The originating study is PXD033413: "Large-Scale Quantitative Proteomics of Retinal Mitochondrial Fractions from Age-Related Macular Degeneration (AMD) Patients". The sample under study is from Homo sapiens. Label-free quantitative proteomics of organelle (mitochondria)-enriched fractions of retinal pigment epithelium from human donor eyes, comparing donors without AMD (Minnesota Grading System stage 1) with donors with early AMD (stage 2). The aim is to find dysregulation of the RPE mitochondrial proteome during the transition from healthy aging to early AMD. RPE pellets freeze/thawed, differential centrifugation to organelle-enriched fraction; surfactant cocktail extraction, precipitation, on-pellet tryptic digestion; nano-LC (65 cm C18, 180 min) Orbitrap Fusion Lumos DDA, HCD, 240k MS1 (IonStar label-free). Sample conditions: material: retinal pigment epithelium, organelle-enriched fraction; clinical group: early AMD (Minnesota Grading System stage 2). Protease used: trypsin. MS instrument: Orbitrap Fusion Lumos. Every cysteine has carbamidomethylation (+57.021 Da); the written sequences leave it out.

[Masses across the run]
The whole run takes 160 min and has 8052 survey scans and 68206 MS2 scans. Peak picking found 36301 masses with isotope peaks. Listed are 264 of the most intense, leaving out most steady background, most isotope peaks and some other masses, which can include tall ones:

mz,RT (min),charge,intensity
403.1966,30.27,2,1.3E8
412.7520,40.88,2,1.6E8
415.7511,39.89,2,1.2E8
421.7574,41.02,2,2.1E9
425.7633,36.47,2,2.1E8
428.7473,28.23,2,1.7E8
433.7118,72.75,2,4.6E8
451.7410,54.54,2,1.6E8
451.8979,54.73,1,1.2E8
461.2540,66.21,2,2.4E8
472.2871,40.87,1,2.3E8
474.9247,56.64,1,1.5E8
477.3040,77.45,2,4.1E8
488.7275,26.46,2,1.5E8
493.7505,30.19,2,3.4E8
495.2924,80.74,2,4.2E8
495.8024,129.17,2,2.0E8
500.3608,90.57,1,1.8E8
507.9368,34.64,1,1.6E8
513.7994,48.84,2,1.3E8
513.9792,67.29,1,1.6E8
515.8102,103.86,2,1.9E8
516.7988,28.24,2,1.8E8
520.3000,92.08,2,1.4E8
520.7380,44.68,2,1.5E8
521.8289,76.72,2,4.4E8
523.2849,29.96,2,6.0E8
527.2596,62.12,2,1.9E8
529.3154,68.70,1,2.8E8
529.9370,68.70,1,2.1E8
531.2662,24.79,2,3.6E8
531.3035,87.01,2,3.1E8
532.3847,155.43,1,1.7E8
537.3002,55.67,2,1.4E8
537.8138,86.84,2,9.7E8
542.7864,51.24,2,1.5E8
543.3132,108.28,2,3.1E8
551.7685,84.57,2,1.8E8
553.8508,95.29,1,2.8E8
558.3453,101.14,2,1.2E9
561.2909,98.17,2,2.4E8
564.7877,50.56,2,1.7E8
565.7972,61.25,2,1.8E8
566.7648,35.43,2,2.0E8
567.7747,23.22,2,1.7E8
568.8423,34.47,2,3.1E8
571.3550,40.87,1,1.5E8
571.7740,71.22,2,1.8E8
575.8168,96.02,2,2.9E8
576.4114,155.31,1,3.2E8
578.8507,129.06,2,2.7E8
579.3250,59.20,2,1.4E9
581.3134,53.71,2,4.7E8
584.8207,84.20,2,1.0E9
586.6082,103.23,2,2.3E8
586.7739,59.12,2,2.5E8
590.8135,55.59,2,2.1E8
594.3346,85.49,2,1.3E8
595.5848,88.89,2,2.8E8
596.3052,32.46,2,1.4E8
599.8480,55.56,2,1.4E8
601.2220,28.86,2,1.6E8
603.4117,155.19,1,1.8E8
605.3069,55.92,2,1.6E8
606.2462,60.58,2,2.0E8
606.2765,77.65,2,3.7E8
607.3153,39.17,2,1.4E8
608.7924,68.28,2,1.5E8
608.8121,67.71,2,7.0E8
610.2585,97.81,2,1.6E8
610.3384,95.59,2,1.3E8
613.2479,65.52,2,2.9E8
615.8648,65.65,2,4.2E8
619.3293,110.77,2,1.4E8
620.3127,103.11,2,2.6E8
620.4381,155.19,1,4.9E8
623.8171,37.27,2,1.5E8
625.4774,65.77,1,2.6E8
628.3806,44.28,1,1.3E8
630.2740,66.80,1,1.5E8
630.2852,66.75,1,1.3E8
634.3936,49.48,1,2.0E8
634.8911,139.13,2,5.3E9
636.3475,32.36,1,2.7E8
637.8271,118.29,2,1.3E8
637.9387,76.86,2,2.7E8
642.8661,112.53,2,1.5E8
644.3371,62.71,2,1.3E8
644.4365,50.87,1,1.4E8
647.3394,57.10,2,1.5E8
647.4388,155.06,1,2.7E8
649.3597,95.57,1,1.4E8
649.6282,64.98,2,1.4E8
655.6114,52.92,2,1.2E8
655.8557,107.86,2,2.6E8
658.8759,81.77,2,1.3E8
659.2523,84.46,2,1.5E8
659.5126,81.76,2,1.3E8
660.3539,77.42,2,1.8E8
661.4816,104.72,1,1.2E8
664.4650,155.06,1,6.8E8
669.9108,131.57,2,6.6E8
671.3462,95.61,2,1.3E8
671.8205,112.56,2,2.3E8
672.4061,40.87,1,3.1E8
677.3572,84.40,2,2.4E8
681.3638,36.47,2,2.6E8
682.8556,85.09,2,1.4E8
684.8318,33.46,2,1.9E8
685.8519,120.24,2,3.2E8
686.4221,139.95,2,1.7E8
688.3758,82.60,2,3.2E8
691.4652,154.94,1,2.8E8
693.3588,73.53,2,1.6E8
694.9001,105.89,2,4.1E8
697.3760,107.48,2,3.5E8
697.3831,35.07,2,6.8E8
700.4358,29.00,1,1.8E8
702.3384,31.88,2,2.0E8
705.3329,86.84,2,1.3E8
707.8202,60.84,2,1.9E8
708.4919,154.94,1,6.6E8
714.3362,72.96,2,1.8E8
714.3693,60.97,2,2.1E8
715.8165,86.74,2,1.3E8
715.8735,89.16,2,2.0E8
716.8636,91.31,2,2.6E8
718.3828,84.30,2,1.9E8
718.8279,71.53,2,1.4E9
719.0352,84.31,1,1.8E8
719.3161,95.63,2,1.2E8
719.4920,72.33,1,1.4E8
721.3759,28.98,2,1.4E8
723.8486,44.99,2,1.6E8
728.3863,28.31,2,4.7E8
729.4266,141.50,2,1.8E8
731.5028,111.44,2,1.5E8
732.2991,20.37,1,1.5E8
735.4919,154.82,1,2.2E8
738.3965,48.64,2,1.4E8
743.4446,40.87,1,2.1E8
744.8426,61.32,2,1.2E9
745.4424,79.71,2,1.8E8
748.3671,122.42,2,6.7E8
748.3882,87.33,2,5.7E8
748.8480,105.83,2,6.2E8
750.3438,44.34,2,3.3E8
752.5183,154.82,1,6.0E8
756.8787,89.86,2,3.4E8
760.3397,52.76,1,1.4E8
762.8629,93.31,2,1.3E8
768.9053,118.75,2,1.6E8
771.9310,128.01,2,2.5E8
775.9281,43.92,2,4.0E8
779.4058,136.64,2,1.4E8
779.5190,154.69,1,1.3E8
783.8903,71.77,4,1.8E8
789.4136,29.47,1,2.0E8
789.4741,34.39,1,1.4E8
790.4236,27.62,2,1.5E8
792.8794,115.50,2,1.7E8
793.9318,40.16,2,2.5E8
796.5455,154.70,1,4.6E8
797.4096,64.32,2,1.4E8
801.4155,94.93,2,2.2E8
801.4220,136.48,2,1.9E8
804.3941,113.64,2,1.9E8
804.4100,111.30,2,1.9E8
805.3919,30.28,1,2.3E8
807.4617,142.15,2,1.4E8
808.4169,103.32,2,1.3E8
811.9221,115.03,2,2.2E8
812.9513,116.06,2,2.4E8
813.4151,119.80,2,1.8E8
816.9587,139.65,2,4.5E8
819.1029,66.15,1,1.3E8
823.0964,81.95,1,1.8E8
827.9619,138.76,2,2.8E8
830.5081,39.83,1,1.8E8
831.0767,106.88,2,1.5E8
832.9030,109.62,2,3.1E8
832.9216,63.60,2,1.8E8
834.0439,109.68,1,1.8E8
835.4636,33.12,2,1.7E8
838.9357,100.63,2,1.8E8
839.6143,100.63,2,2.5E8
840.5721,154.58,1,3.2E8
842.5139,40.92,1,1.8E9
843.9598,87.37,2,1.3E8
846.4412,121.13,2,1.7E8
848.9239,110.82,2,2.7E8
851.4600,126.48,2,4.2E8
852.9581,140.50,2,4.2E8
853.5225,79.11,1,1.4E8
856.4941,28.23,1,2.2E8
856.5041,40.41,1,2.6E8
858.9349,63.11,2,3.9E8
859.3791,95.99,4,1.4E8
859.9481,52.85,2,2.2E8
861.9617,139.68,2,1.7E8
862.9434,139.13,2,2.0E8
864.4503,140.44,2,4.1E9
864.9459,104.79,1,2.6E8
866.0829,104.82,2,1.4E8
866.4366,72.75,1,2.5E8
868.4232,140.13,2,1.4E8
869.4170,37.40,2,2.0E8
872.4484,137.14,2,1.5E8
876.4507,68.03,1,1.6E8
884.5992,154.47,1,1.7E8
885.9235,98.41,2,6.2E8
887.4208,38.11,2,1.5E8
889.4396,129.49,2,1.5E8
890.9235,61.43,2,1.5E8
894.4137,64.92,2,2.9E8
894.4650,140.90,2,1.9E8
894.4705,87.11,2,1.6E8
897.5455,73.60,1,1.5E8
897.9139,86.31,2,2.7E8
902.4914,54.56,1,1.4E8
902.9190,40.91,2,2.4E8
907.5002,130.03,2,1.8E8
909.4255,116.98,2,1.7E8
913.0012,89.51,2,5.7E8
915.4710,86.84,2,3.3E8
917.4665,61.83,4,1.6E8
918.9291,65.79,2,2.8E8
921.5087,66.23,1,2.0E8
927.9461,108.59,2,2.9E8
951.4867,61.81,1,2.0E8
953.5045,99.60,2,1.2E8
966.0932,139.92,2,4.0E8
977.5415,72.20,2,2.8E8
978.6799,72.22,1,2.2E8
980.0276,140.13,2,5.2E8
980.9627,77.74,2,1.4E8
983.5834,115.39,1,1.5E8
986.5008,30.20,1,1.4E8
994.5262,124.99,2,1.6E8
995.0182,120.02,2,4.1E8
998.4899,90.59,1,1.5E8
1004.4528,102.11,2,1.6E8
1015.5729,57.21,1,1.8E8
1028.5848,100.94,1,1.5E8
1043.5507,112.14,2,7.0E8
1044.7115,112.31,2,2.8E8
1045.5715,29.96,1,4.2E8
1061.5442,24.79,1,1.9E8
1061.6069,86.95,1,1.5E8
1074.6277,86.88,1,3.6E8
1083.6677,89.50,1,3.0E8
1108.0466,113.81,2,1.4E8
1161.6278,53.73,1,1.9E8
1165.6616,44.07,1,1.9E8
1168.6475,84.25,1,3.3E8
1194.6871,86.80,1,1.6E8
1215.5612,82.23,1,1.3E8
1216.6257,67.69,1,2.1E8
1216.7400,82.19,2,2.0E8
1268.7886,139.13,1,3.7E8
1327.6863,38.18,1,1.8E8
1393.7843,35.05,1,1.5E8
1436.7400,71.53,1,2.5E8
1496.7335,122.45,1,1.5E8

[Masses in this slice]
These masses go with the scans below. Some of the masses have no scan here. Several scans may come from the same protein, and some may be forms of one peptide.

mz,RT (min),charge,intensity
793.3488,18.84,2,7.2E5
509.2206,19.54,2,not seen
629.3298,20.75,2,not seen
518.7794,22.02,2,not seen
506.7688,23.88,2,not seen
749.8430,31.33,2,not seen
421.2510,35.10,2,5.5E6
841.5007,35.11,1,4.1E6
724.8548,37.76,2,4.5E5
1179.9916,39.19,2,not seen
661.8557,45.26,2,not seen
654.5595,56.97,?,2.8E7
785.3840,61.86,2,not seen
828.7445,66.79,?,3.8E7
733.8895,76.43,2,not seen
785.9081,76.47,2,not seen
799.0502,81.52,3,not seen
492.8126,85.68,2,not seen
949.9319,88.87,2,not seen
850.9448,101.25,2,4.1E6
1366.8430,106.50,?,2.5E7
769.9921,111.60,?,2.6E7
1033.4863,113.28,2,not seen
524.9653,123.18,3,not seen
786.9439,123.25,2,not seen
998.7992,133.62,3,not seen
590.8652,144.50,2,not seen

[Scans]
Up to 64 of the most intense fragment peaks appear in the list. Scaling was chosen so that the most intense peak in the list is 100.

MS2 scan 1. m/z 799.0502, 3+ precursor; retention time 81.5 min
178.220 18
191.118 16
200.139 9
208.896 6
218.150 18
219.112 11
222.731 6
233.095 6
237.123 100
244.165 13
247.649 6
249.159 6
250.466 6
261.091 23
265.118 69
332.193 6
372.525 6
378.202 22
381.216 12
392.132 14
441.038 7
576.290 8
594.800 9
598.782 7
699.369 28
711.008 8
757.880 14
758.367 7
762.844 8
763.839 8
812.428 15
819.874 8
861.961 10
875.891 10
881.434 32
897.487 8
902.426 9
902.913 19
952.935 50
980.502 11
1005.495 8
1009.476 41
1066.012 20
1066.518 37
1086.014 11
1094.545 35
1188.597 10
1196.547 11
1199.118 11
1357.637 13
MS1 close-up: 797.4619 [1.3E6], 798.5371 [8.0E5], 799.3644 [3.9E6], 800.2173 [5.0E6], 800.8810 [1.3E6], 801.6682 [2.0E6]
Rank 1: TYILTCEHD(-h2o)VLRDDGIMYAK (15%) or TYILTCEHDVLRD(-h2o)DGIMYAK (10%) or TYILTCEHDVLRDD(-h2o)GIMYAK (10%)
Source protein: Neutral cholesterol ester hydrolase 1 (NCEH1, Q6PIU2), if the peptide is right
Peak identities (best match):
ion	m/z
y2-H2O	200.139
y2	218.150
a2	237.123
b2	265.118
b3	378.202
y3	381.216
y13++	757.880
y16++	952.935
y17++	1009.476
y18++	1066.012
y18++ isotope	1066.518
b10-H2O	1196.547

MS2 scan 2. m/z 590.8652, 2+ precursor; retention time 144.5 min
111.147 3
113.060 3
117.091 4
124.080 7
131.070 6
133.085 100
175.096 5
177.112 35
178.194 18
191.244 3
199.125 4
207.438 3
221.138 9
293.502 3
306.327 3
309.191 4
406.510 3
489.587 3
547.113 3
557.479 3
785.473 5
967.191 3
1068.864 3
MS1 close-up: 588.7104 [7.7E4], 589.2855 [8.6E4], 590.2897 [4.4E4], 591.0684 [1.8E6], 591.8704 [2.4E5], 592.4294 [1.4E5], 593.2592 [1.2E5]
Rank 1: no confident match

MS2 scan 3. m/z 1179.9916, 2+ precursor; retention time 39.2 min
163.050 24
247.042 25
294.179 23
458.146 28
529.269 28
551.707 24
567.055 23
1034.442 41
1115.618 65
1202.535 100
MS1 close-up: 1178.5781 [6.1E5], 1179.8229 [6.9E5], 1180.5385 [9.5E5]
Rank 1: VDGGGGGGGGGGGGEEPAGGFEDAEGPR (60%)
Source protein: Potassium/sodium hyperpolarization-activated cyclic nucleotide-gated channel 1 (HCN1, O60741), if the peptide is right
Peak identities:
ion	m/z
y5	529.269
y10	1034.442
y12	1202.535

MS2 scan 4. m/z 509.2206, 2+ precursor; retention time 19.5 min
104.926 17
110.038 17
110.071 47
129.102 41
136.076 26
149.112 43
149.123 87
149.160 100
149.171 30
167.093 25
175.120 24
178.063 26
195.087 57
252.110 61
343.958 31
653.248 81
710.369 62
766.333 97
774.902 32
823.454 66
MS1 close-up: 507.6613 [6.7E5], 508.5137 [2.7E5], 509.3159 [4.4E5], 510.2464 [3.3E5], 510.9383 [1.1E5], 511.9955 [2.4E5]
Rank 1: GGHLCSCAR (90%)
Source protein: Prolow-density lipoprotein receptor-related protein 1 (LRP1, Q07954)
Peak identities:
ion	m/z
H immonium	110.071
y1	175.120
b3	252.110
y5	653.248
y6	766.333

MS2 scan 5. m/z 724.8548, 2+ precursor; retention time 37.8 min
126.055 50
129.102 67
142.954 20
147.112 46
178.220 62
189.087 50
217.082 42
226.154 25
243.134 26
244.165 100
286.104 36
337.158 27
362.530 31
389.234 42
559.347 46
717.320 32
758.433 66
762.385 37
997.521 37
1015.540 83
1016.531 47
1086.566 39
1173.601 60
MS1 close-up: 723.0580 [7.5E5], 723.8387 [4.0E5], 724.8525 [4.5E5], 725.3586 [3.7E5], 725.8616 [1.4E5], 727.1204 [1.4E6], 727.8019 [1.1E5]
Rank 1: AGM(ox)SAEQAQGLLEK (99%)
Source protein: Glutathione S-transferase kappa 1 (GSTK1, Q9Y2Q3)
Peak identities:
ion	m/z
y1-H2O	129.102
y1	147.112
y3	389.234
y5	559.347
y7	758.433
y9-H2O	997.521
y9	1015.540
y10	1086.566
y11	1173.601

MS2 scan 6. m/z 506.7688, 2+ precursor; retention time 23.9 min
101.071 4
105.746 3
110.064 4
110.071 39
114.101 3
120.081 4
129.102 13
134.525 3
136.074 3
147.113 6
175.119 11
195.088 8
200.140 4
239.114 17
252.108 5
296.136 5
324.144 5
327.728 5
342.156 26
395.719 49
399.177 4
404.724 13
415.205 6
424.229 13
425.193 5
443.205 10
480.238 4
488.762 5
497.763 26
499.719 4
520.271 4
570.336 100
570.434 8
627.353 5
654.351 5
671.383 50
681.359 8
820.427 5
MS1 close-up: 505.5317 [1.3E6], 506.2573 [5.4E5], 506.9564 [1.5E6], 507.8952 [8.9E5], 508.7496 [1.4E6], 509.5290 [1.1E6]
Rank 1: FGHTPVQAR (99%)
Source protein: Pantetheine hydrolase VNN2 (VNN2, O95498)
Peak identities:
ion	m/z
Q immonium	101.071
H immonium	110.071
F immonium	120.081
y1	175.119
internal-GH	195.088
internal-HT	239.114
internal-GHT	296.136
b3-H2O	324.144
b3	342.156
y7-H2O++	395.719
y7++	404.724
y8-H2O++	424.229
b4-H2O	425.193
b4	443.205
p-H2O++	497.763
y5	570.336
y6-NH3	654.351
y6	671.383

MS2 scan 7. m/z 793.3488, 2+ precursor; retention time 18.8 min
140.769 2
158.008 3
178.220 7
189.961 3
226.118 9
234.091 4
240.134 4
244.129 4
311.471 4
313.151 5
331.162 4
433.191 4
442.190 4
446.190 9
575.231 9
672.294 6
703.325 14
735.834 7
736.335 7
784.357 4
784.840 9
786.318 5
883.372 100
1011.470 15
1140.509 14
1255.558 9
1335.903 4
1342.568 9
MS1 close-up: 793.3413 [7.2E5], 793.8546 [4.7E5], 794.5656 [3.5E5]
Rank 1: DKSDEKPSYCNSR (99%)
Source protein: Prolow-density lipoprotein receptor-related protein 1 (LRP1, Q07954)
Peak identities:
ion	m/z
b2-H2O	226.118
b2	244.129
b3-H2O	313.151
b3	331.162
y7++	442.190
b4	446.190
b5	575.231
b6	703.325
y12++	735.834
y12++ isotope	736.335
p-NH3++	784.840
y6	786.318
y7	883.372
y8	1011.470
y9	1140.509
y11	1342.568

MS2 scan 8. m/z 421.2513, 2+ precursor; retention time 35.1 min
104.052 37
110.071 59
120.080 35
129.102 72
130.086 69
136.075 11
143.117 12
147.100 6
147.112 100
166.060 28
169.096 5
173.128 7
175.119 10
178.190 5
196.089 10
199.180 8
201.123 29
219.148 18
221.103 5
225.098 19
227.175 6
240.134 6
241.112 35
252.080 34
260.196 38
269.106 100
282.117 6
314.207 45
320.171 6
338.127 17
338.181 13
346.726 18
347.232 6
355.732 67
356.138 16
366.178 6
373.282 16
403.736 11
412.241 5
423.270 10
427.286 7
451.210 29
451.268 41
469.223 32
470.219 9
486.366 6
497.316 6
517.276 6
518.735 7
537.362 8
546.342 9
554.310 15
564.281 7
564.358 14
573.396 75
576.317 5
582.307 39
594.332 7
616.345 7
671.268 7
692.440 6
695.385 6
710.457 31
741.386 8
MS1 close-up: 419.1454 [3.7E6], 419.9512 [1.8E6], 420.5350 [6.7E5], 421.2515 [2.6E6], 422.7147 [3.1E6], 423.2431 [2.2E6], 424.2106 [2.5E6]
Rank 1: MHSLLIK (99%)
Source protein: Coatomer subunit alpha (COPA, P53621)
Peak identities:
ion	m/z
M immonium	104.052
H immonium	110.071
y1-H2O	129.102
y1-NH3	130.086
y1	147.112
internal-SL-CO	173.128
internal-LL-CO	199.180
internal-SL	201.123
internal-HS	225.098
internal-LL	227.175
a2	241.112
y2	260.196
b2	269.106
internal-SLL	314.207
internal-HSL-H2O	320.171
b3-H2O	338.127
internal-HSL	338.181
y6-H2O++	346.726
y6++	355.732
b3	356.138
y3	373.282
b4-H2O	451.210
internal-HSLL	451.268
b4	469.223
y4	486.366
a5	554.310
y5	573.396
b5	582.307
y6-H2O	692.440
b6	695.385
y6	710.457

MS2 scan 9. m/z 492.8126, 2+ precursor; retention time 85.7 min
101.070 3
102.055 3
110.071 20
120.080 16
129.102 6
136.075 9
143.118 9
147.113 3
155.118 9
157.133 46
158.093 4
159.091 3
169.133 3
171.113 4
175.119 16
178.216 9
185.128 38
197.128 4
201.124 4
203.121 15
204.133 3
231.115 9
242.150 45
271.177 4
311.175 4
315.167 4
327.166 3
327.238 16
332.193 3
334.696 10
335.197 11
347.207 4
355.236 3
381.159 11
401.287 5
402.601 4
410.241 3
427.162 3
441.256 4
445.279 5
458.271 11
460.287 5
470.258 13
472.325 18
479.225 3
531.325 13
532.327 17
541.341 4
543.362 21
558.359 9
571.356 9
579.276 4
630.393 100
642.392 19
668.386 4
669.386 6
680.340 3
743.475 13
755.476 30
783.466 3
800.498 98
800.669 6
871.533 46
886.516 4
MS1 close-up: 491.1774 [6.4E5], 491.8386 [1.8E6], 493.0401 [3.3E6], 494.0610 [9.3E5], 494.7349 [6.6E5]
Rank 1: LAGLSAALLR (99%)
Source protein: Succinate-semialdehyde dehydrogenase, mitochondrial (ALDH5A1, P51649)
Peak identities:
ion	m/z
internal-GL-CO	143.118
a2	157.133
y1-NH3	158.093
internal-GL	171.113
y1	175.119
b2	185.128
internal-LS	201.124
b3	242.150
y2-NH3	271.177
a4	327.238
b4	355.236
y3	401.287
y4	472.325
y5	543.362
y6	630.393
y7	743.475
y8-NH3	783.466
y8	800.498
y9	871.533

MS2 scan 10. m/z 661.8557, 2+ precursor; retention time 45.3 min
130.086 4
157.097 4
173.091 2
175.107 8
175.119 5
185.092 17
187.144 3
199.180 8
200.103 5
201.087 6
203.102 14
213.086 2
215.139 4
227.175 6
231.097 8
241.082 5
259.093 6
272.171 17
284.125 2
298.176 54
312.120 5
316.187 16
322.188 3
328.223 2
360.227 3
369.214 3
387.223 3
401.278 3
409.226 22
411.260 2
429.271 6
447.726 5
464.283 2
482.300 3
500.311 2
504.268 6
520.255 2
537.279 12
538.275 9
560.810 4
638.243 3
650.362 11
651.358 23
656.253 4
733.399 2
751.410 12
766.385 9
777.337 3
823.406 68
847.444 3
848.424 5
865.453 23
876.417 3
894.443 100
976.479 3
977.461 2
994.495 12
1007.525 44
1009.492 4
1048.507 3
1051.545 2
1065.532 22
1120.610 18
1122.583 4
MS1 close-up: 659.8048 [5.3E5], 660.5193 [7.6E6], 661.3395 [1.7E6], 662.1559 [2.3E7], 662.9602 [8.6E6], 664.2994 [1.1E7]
Rank 1: TTLLAGDIEHPR (99%)
Source protein: Prolow-density lipoprotein receptor-related protein 1 (LRP1, Q07954)
Peak identities:
ion	m/z
a2	175.107
y1	175.119
b2-H2O	185.092
internal-TL-CO	187.144
internal-LL-CO	199.180
b2	203.102
internal-TL	215.139
internal-LL	227.175
y2	272.171
b3-H2O	298.176
b3	316.187
internal-TLL	328.223
a4	401.278
b4-H2O	411.260
b4	429.271
y8++	447.726
b5-H2O	482.300
b5	500.311
y9++	504.268
y4	538.275
y10++	560.810
y5	651.358
y6	766.385
y7	823.406
y8	894.443
y9	1007.525
b10	1051.545
y10	1120.610
Likely co-fragmented peptide: EEAENTLQSFR, 2+, precursor 662.31. Ions: b2 259.093, y2 322.188, y4 537.279, y5 650.362, y6 751.410, y7 865.453, y8 994.495, y9 1065.532

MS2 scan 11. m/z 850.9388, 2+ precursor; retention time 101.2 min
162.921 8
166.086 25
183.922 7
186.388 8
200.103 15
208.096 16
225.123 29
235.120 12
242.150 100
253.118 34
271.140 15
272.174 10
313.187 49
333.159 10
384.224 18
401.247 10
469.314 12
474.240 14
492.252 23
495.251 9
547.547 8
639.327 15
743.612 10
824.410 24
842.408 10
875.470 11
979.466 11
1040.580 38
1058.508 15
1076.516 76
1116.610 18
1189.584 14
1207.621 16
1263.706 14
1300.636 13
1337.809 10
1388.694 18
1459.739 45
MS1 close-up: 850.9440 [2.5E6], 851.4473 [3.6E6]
Rank 1: LQAAQLPHTGVFGQSF (99%)
Source protein: Macrosialin (CD68, P34810)
Peak identities:
ion	m/z
y1	166.086
internal-QA	200.103
b2-NH3	225.123
internal-PH	235.120
b2	242.150
y2	253.118
internal-QAA	271.140
b3	313.187
b4	384.224
b5-NH3	495.251
internal-PHTGVF	639.327
y8	842.408
y9	979.466
y10-H2O	1058.508
y10	1076.516
b11	1116.610
y11	1189.584
b12	1263.706
y12-NH3	1300.636
y13	1388.694
y14	1459.739

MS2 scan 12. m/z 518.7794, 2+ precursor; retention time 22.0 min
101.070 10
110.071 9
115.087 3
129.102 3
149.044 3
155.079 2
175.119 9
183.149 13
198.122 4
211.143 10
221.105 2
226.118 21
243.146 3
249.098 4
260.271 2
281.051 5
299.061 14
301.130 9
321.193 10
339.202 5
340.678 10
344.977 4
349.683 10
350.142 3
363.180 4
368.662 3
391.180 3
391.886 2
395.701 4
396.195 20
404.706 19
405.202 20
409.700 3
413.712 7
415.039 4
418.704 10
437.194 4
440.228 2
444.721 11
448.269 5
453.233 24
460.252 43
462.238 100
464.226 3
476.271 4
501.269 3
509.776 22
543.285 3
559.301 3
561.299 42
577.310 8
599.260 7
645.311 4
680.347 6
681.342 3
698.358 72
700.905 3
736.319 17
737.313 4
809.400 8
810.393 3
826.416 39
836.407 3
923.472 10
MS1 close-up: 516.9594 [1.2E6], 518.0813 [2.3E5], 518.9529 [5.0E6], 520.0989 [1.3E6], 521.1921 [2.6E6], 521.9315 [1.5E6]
Rank 1: LPQHTPTSR (99%)
Source protein: Lipase maturation factor 1 (LMF1, Q96S06)
Peak identities:
ion	m/z
Q immonium	101.070
H immonium	110.071
y1	175.119
a2	183.149
internal-PQ-CO	198.122
b2	211.143
internal-PQ	226.118
b3-H2O	321.193
b3	339.202
y6-H2O++	340.678
y6++	349.683
internal-PQH	363.180
y7-H2O++	404.706
y7-NH3++	405.202
y7++	413.712
y8-H2O++	453.233
y4	460.252
y8++	462.238
internal-PQHT	464.226
p-H2O++	509.776
y5-H2O	543.285
b5-H2O	559.301
y5	561.299
b5	577.310
y6-H2O	680.347
y6	698.358
y7	826.416
y8	923.472

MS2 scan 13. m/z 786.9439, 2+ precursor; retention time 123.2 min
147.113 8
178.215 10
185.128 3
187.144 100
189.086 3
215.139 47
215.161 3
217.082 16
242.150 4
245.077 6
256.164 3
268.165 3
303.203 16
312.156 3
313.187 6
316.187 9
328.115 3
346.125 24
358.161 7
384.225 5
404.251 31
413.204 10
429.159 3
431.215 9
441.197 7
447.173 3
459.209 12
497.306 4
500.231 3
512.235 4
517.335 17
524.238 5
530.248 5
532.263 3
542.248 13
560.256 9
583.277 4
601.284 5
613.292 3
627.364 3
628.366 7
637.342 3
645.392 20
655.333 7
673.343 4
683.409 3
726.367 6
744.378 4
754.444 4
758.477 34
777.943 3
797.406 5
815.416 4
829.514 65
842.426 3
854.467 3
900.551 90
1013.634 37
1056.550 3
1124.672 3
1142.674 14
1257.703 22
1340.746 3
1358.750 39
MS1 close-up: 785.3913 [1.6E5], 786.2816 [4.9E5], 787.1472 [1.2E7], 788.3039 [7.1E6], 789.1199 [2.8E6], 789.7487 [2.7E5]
Rank 1: TLTDELAALQITGVK (99%)
Source protein: Estradiol 17-beta-dehydrogenase 11 (HSD17B11, Q8NBQ5)
Peak identities:
ion	m/z
y1	147.113
internal-LA	185.128
a2	187.144
internal-TD-CO	189.086
b2	215.139
internal-TD	217.082
internal-LQ	242.150
internal-DE	245.077
internal-LAA	256.164
y3	303.203
internal-ALQ	313.187
b3	316.187
internal-TDE-H2O	328.115
internal-TDE	346.125
internal-DEL	358.161
internal-AALQ	384.225
y4	404.251
b4-H2O	413.204
b4	431.215
internal-LTDE	459.209
y5	517.335
a5	532.263
b5-H2O	542.248
b5	560.256
y6-NH3	628.366
y6	645.392
b6-H2O	655.333
b6	673.343
b7-H2O	726.367
b7	744.378
y7	758.477
p-H2O++	777.943
b8-H2O	797.406
b8	815.416
y8	829.514
y9	900.551
y10	1013.634
b10	1056.550
y11-H2O	1124.672
y11	1142.674
y12	1257.703
y13-H2O	1340.746
y13	1358.750

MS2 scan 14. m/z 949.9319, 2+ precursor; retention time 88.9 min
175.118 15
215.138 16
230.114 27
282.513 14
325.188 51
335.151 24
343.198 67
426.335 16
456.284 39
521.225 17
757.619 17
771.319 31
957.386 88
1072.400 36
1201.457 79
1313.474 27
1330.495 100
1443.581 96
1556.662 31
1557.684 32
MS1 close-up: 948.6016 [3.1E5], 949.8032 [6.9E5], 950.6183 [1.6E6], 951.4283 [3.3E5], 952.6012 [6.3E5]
Rank 1: ITQLLEEDGESYWCR (99%)
Source protein: Embigin (EMB, Q6PCB8)
Peak identities:
ion	m/z
y1	175.118
b2	215.138
internal-TQ	230.114
b3-H2O	325.188
y2	335.151
b3	343.198
b4	456.284
y3	521.225
y5	771.319
y7	957.386
y8	1072.400
y9	1201.457
y10-NH3	1313.474
y10	1330.495
y11	1443.581
y12	1556.662

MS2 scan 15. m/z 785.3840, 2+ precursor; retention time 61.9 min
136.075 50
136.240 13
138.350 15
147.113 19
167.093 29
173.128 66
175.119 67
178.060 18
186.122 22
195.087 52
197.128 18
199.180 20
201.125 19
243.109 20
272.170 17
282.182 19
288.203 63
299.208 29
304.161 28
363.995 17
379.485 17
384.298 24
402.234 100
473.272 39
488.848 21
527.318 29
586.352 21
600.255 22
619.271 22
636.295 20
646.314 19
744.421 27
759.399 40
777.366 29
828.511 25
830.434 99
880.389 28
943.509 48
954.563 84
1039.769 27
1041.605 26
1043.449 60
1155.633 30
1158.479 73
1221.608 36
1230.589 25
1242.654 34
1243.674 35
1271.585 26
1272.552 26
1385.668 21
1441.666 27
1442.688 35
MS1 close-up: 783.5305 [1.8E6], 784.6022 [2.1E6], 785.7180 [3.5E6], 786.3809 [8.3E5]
Rank 1: KGLIDYNFHCFR (99%)
Source protein: Ras-related GTP-binding protein C (RRAGC, Q9HB90) (or a close relative)
Peak identities:
ion	m/z
Y immonium	136.075
y1	175.119
b2	186.122
b3-NH3	282.182
b3	299.208
b5	527.318
y4	619.271
y6	880.389
y7	1043.449
y8	1158.479
y11	1441.666

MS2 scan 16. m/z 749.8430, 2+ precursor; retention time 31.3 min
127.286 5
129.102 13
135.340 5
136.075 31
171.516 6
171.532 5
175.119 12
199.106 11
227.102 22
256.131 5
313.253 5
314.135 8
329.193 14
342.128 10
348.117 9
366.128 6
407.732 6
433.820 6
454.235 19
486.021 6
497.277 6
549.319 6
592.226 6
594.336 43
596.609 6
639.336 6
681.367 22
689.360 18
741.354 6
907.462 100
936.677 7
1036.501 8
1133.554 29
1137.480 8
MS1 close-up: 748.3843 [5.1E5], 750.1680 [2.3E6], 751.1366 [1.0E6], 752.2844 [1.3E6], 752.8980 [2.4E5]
Rank 1: YSDPEPESPPAPGR (99%)
Source protein: Lipase maturation factor 1 (LMF1, Q96S06)
Peak identities:
ion	m/z
Y immonium	136.075
y1	175.119
internal-PE-CO	199.106
internal-PE	227.102
internal-PES	314.135
y3	329.193
internal-DPE	342.128
b3-H2O	348.117
b3	366.128
y9++	454.235
y5	497.277
b5	592.226
y6	594.336
y7	681.367
y9	907.462
y10	1036.501
y11	1133.554

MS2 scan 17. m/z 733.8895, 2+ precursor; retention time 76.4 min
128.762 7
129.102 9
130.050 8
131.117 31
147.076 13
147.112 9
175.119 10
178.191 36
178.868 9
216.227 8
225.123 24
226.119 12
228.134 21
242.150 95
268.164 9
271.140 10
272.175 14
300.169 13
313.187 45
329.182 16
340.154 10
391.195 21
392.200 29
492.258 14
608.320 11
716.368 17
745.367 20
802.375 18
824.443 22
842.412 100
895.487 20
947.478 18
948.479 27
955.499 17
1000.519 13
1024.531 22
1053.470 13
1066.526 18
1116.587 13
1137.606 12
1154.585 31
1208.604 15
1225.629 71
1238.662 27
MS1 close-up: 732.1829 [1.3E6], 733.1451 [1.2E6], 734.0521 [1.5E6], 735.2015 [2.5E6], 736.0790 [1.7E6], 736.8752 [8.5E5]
Against scan 11, this peptide measures about 234.10 Da lighter. The peaks in common include scan 11's b2 and b3. Moved by the same mass: that scan's y9 to 745.367 (y7 here), y10 to 842.412 (y8 here), y11 to 955.499 (y9 here), y13 to 1154.585 (y11 here), y14 to 1225.629 (y12 here).
Rank 1: LQAAQLPHTGVFGQ (90%)
Source protein: Macrosialin (CD68, P34810)
Peak identities:
ion	m/z
y1-NH3	130.050
y1	147.076
b2-NH3	225.123
b2	242.150
internal-QAA	271.140
b3	313.187
internal-PHTGV	492.258
y7	745.367
y8	842.412
y9	955.499
b10-NH3	1000.519
y10-NH3	1066.526
y11	1154.585
y12-NH3	1208.604
y12	1225.629

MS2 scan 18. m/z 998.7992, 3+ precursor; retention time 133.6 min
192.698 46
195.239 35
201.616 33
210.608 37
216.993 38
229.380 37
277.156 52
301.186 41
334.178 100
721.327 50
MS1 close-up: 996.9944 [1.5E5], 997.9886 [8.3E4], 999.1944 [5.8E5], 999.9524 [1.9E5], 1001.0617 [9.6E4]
Rank 1: YLGIPGDKEYCISSDDLFSLPYCPGK (60%)
Source protein: Thioredoxin reductase 1, cytoplasmic (TXNRD1, Q16881), if the peptide is right
Peak identities:
ion	m/z
b2	277.156
y3	301.186
b3	334.178
y6	721.327

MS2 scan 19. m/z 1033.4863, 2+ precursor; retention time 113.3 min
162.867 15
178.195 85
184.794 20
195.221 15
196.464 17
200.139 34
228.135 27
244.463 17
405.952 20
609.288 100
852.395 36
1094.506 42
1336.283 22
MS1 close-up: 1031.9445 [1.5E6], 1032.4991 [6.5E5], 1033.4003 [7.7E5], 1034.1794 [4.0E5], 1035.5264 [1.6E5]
Rank 1: NIDQVSSEVLEGWPDSYK (60%)
Source protein: Toll-like receptor 1 (TLR1, Q15399) (or a close relative), if the peptide is right
Peak identities:
ion	m/z
a2	200.139
b2	228.135
y5	609.288
y7	852.395
y9	1094.506

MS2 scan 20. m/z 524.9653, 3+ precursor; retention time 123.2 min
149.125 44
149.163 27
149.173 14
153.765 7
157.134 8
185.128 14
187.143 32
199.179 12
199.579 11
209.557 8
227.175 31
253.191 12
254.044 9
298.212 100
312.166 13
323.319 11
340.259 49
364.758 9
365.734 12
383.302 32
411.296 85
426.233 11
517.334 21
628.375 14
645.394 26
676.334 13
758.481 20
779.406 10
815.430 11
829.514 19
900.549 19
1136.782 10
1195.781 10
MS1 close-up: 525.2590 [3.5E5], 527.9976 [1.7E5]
Same neutral mass as scan 13, at another charge and at about the same time. The peaks in common include scan 13's y5, y6, y7, y8 and y9.
Rank 1: TLTDELAALQITGVK (90%)
Source protein: Estradiol 17-beta-dehydrogenase 11 (HSD17B11, Q8NBQ5)
Peak identities:
ion	m/z
a2	187.143
y5	517.334
y6-NH3	628.375
y6	645.394
y7	758.481
y8	829.514
y9	900.549

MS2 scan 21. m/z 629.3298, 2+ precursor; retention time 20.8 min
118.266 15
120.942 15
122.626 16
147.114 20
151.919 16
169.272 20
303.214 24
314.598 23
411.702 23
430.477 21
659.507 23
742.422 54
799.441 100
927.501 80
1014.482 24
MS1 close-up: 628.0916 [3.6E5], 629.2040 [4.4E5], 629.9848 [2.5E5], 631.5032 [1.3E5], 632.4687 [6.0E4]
Rank 1: ASATGAGPAAAEKR (90%)
Source protein: Potassium/sodium hyperpolarization-activated cyclic nucleotide-gated channel 1 (HCN1, O60741)
Peak identities:
ion	m/z
y2	303.214
y7	742.422
y8	799.441
y10	927.501

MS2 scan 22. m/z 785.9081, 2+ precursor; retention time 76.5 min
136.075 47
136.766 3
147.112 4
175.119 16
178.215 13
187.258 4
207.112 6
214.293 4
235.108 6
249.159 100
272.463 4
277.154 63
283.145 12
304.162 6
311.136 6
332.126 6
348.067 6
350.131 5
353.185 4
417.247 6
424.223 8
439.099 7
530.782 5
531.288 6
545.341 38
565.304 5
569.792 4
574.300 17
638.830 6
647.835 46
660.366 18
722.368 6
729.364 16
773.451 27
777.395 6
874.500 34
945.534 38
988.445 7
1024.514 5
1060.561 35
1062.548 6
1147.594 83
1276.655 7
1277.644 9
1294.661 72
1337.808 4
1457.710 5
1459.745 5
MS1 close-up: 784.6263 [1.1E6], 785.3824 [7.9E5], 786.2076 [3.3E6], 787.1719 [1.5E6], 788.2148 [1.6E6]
Rank 1: LYFSDATLDKIER (99%)
Source protein: Prolow-density lipoprotein receptor-related protein 1 (LRP1, Q07954)
Peak identities:
ion	m/z
Y immonium	136.075
y1	175.119
internal-FS-CO	207.112
internal-FS	235.108
a2	249.159
b2	277.154
internal-YF-CO	283.145
y2	304.162
internal-YF	311.136
internal-FSD-H2O	332.126
internal-FSD	350.131
y3	417.247
b3	424.223
y9++	530.782
y9++ isotope	531.288
y4	545.341
y10++	574.300
y11-H2O++	638.830
y11++	647.835
y5	660.366
y12++	729.364
y6	773.451
p-NH3++	777.395
y7	874.500
y8	945.534
y9	1060.561
y10	1147.594
y11-H2O	1276.655
y11-NH3	1277.644
y11	1294.661

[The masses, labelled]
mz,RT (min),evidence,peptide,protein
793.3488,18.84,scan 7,DKSDEKPSYCNSR,LRP1
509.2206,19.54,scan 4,GGHLCSCAR,LRP1
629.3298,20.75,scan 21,ASATGAGPAAAEKR,HCN1
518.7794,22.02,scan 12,LPQHTPTSR,LMF1
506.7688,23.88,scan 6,FGHTPVQAR,VNN2
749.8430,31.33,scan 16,YSDPEPESPPAPGR,LMF1
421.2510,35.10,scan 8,MHSLLIK,COPA
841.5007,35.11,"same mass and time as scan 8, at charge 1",MHSLLIK,COPA
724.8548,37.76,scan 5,AGM(ox)SAEQAQGLLEK,GSTK1
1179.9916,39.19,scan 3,VDGGGGGGGGGGGGEEPAGGFEDAEGPR (uncertain),"HCN1, if the peptide is right"
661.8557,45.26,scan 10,TTLLAGDIEHPR,LRP1
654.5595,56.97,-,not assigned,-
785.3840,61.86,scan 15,KGLIDYNFHCFR,RRAGC (or a close relative)
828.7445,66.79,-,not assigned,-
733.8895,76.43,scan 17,LQAAQLPHTGVFGQ,CD68
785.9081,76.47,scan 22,LYFSDATLDKIER,LRP1
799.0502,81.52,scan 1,TYILTCEHD(-h2o)VLRDDGIMYAK (only a guess),"NCEH1, if the peptide is right"
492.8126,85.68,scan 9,LAGLSAALLR,ALDH5A1
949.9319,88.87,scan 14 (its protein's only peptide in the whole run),ITQLLEEDGESYWCR,EMB (rests on one peptide)
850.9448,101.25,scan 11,LQAAQLPHTGVFGQSF,CD68
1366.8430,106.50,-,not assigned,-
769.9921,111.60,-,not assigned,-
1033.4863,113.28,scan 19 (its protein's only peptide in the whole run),NIDQVSSEVLEGWPDSYK (uncertain),"TLR1 (or a close relative), if the peptide is right (rests on one peptide)"
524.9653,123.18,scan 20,TLTDELAALQITGVK,HSD17B11
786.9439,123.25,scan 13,TLTDELAALQITGVK,HSD17B11
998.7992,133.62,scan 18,YLGIPGDKEYCISSDDLFSLPYCPGK (uncertain),"TXNRD1, if the peptide is right"
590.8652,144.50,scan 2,not assigned,-

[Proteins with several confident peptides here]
- Scans 4, 7, 10 and 22: 4 peptides of Prolow-density lipoprotein receptor-related protein 1 (LRP1, Q07954). These scans cover residues 1379-1390, 2391-2403, 2552-2564 and 3843-3851 of its 4544 residues.
- Scans 11 and 17: 2 peptides of Macrosialin (CD68, P34810). These scans cover residues 297-312 of its 354 residues.
- Scans 12 and 16: 2 peptides of Lipase maturation factor 1 (LMF1, Q96S06). These scans cover residues 22-35 and 196-204 of its 567 residues.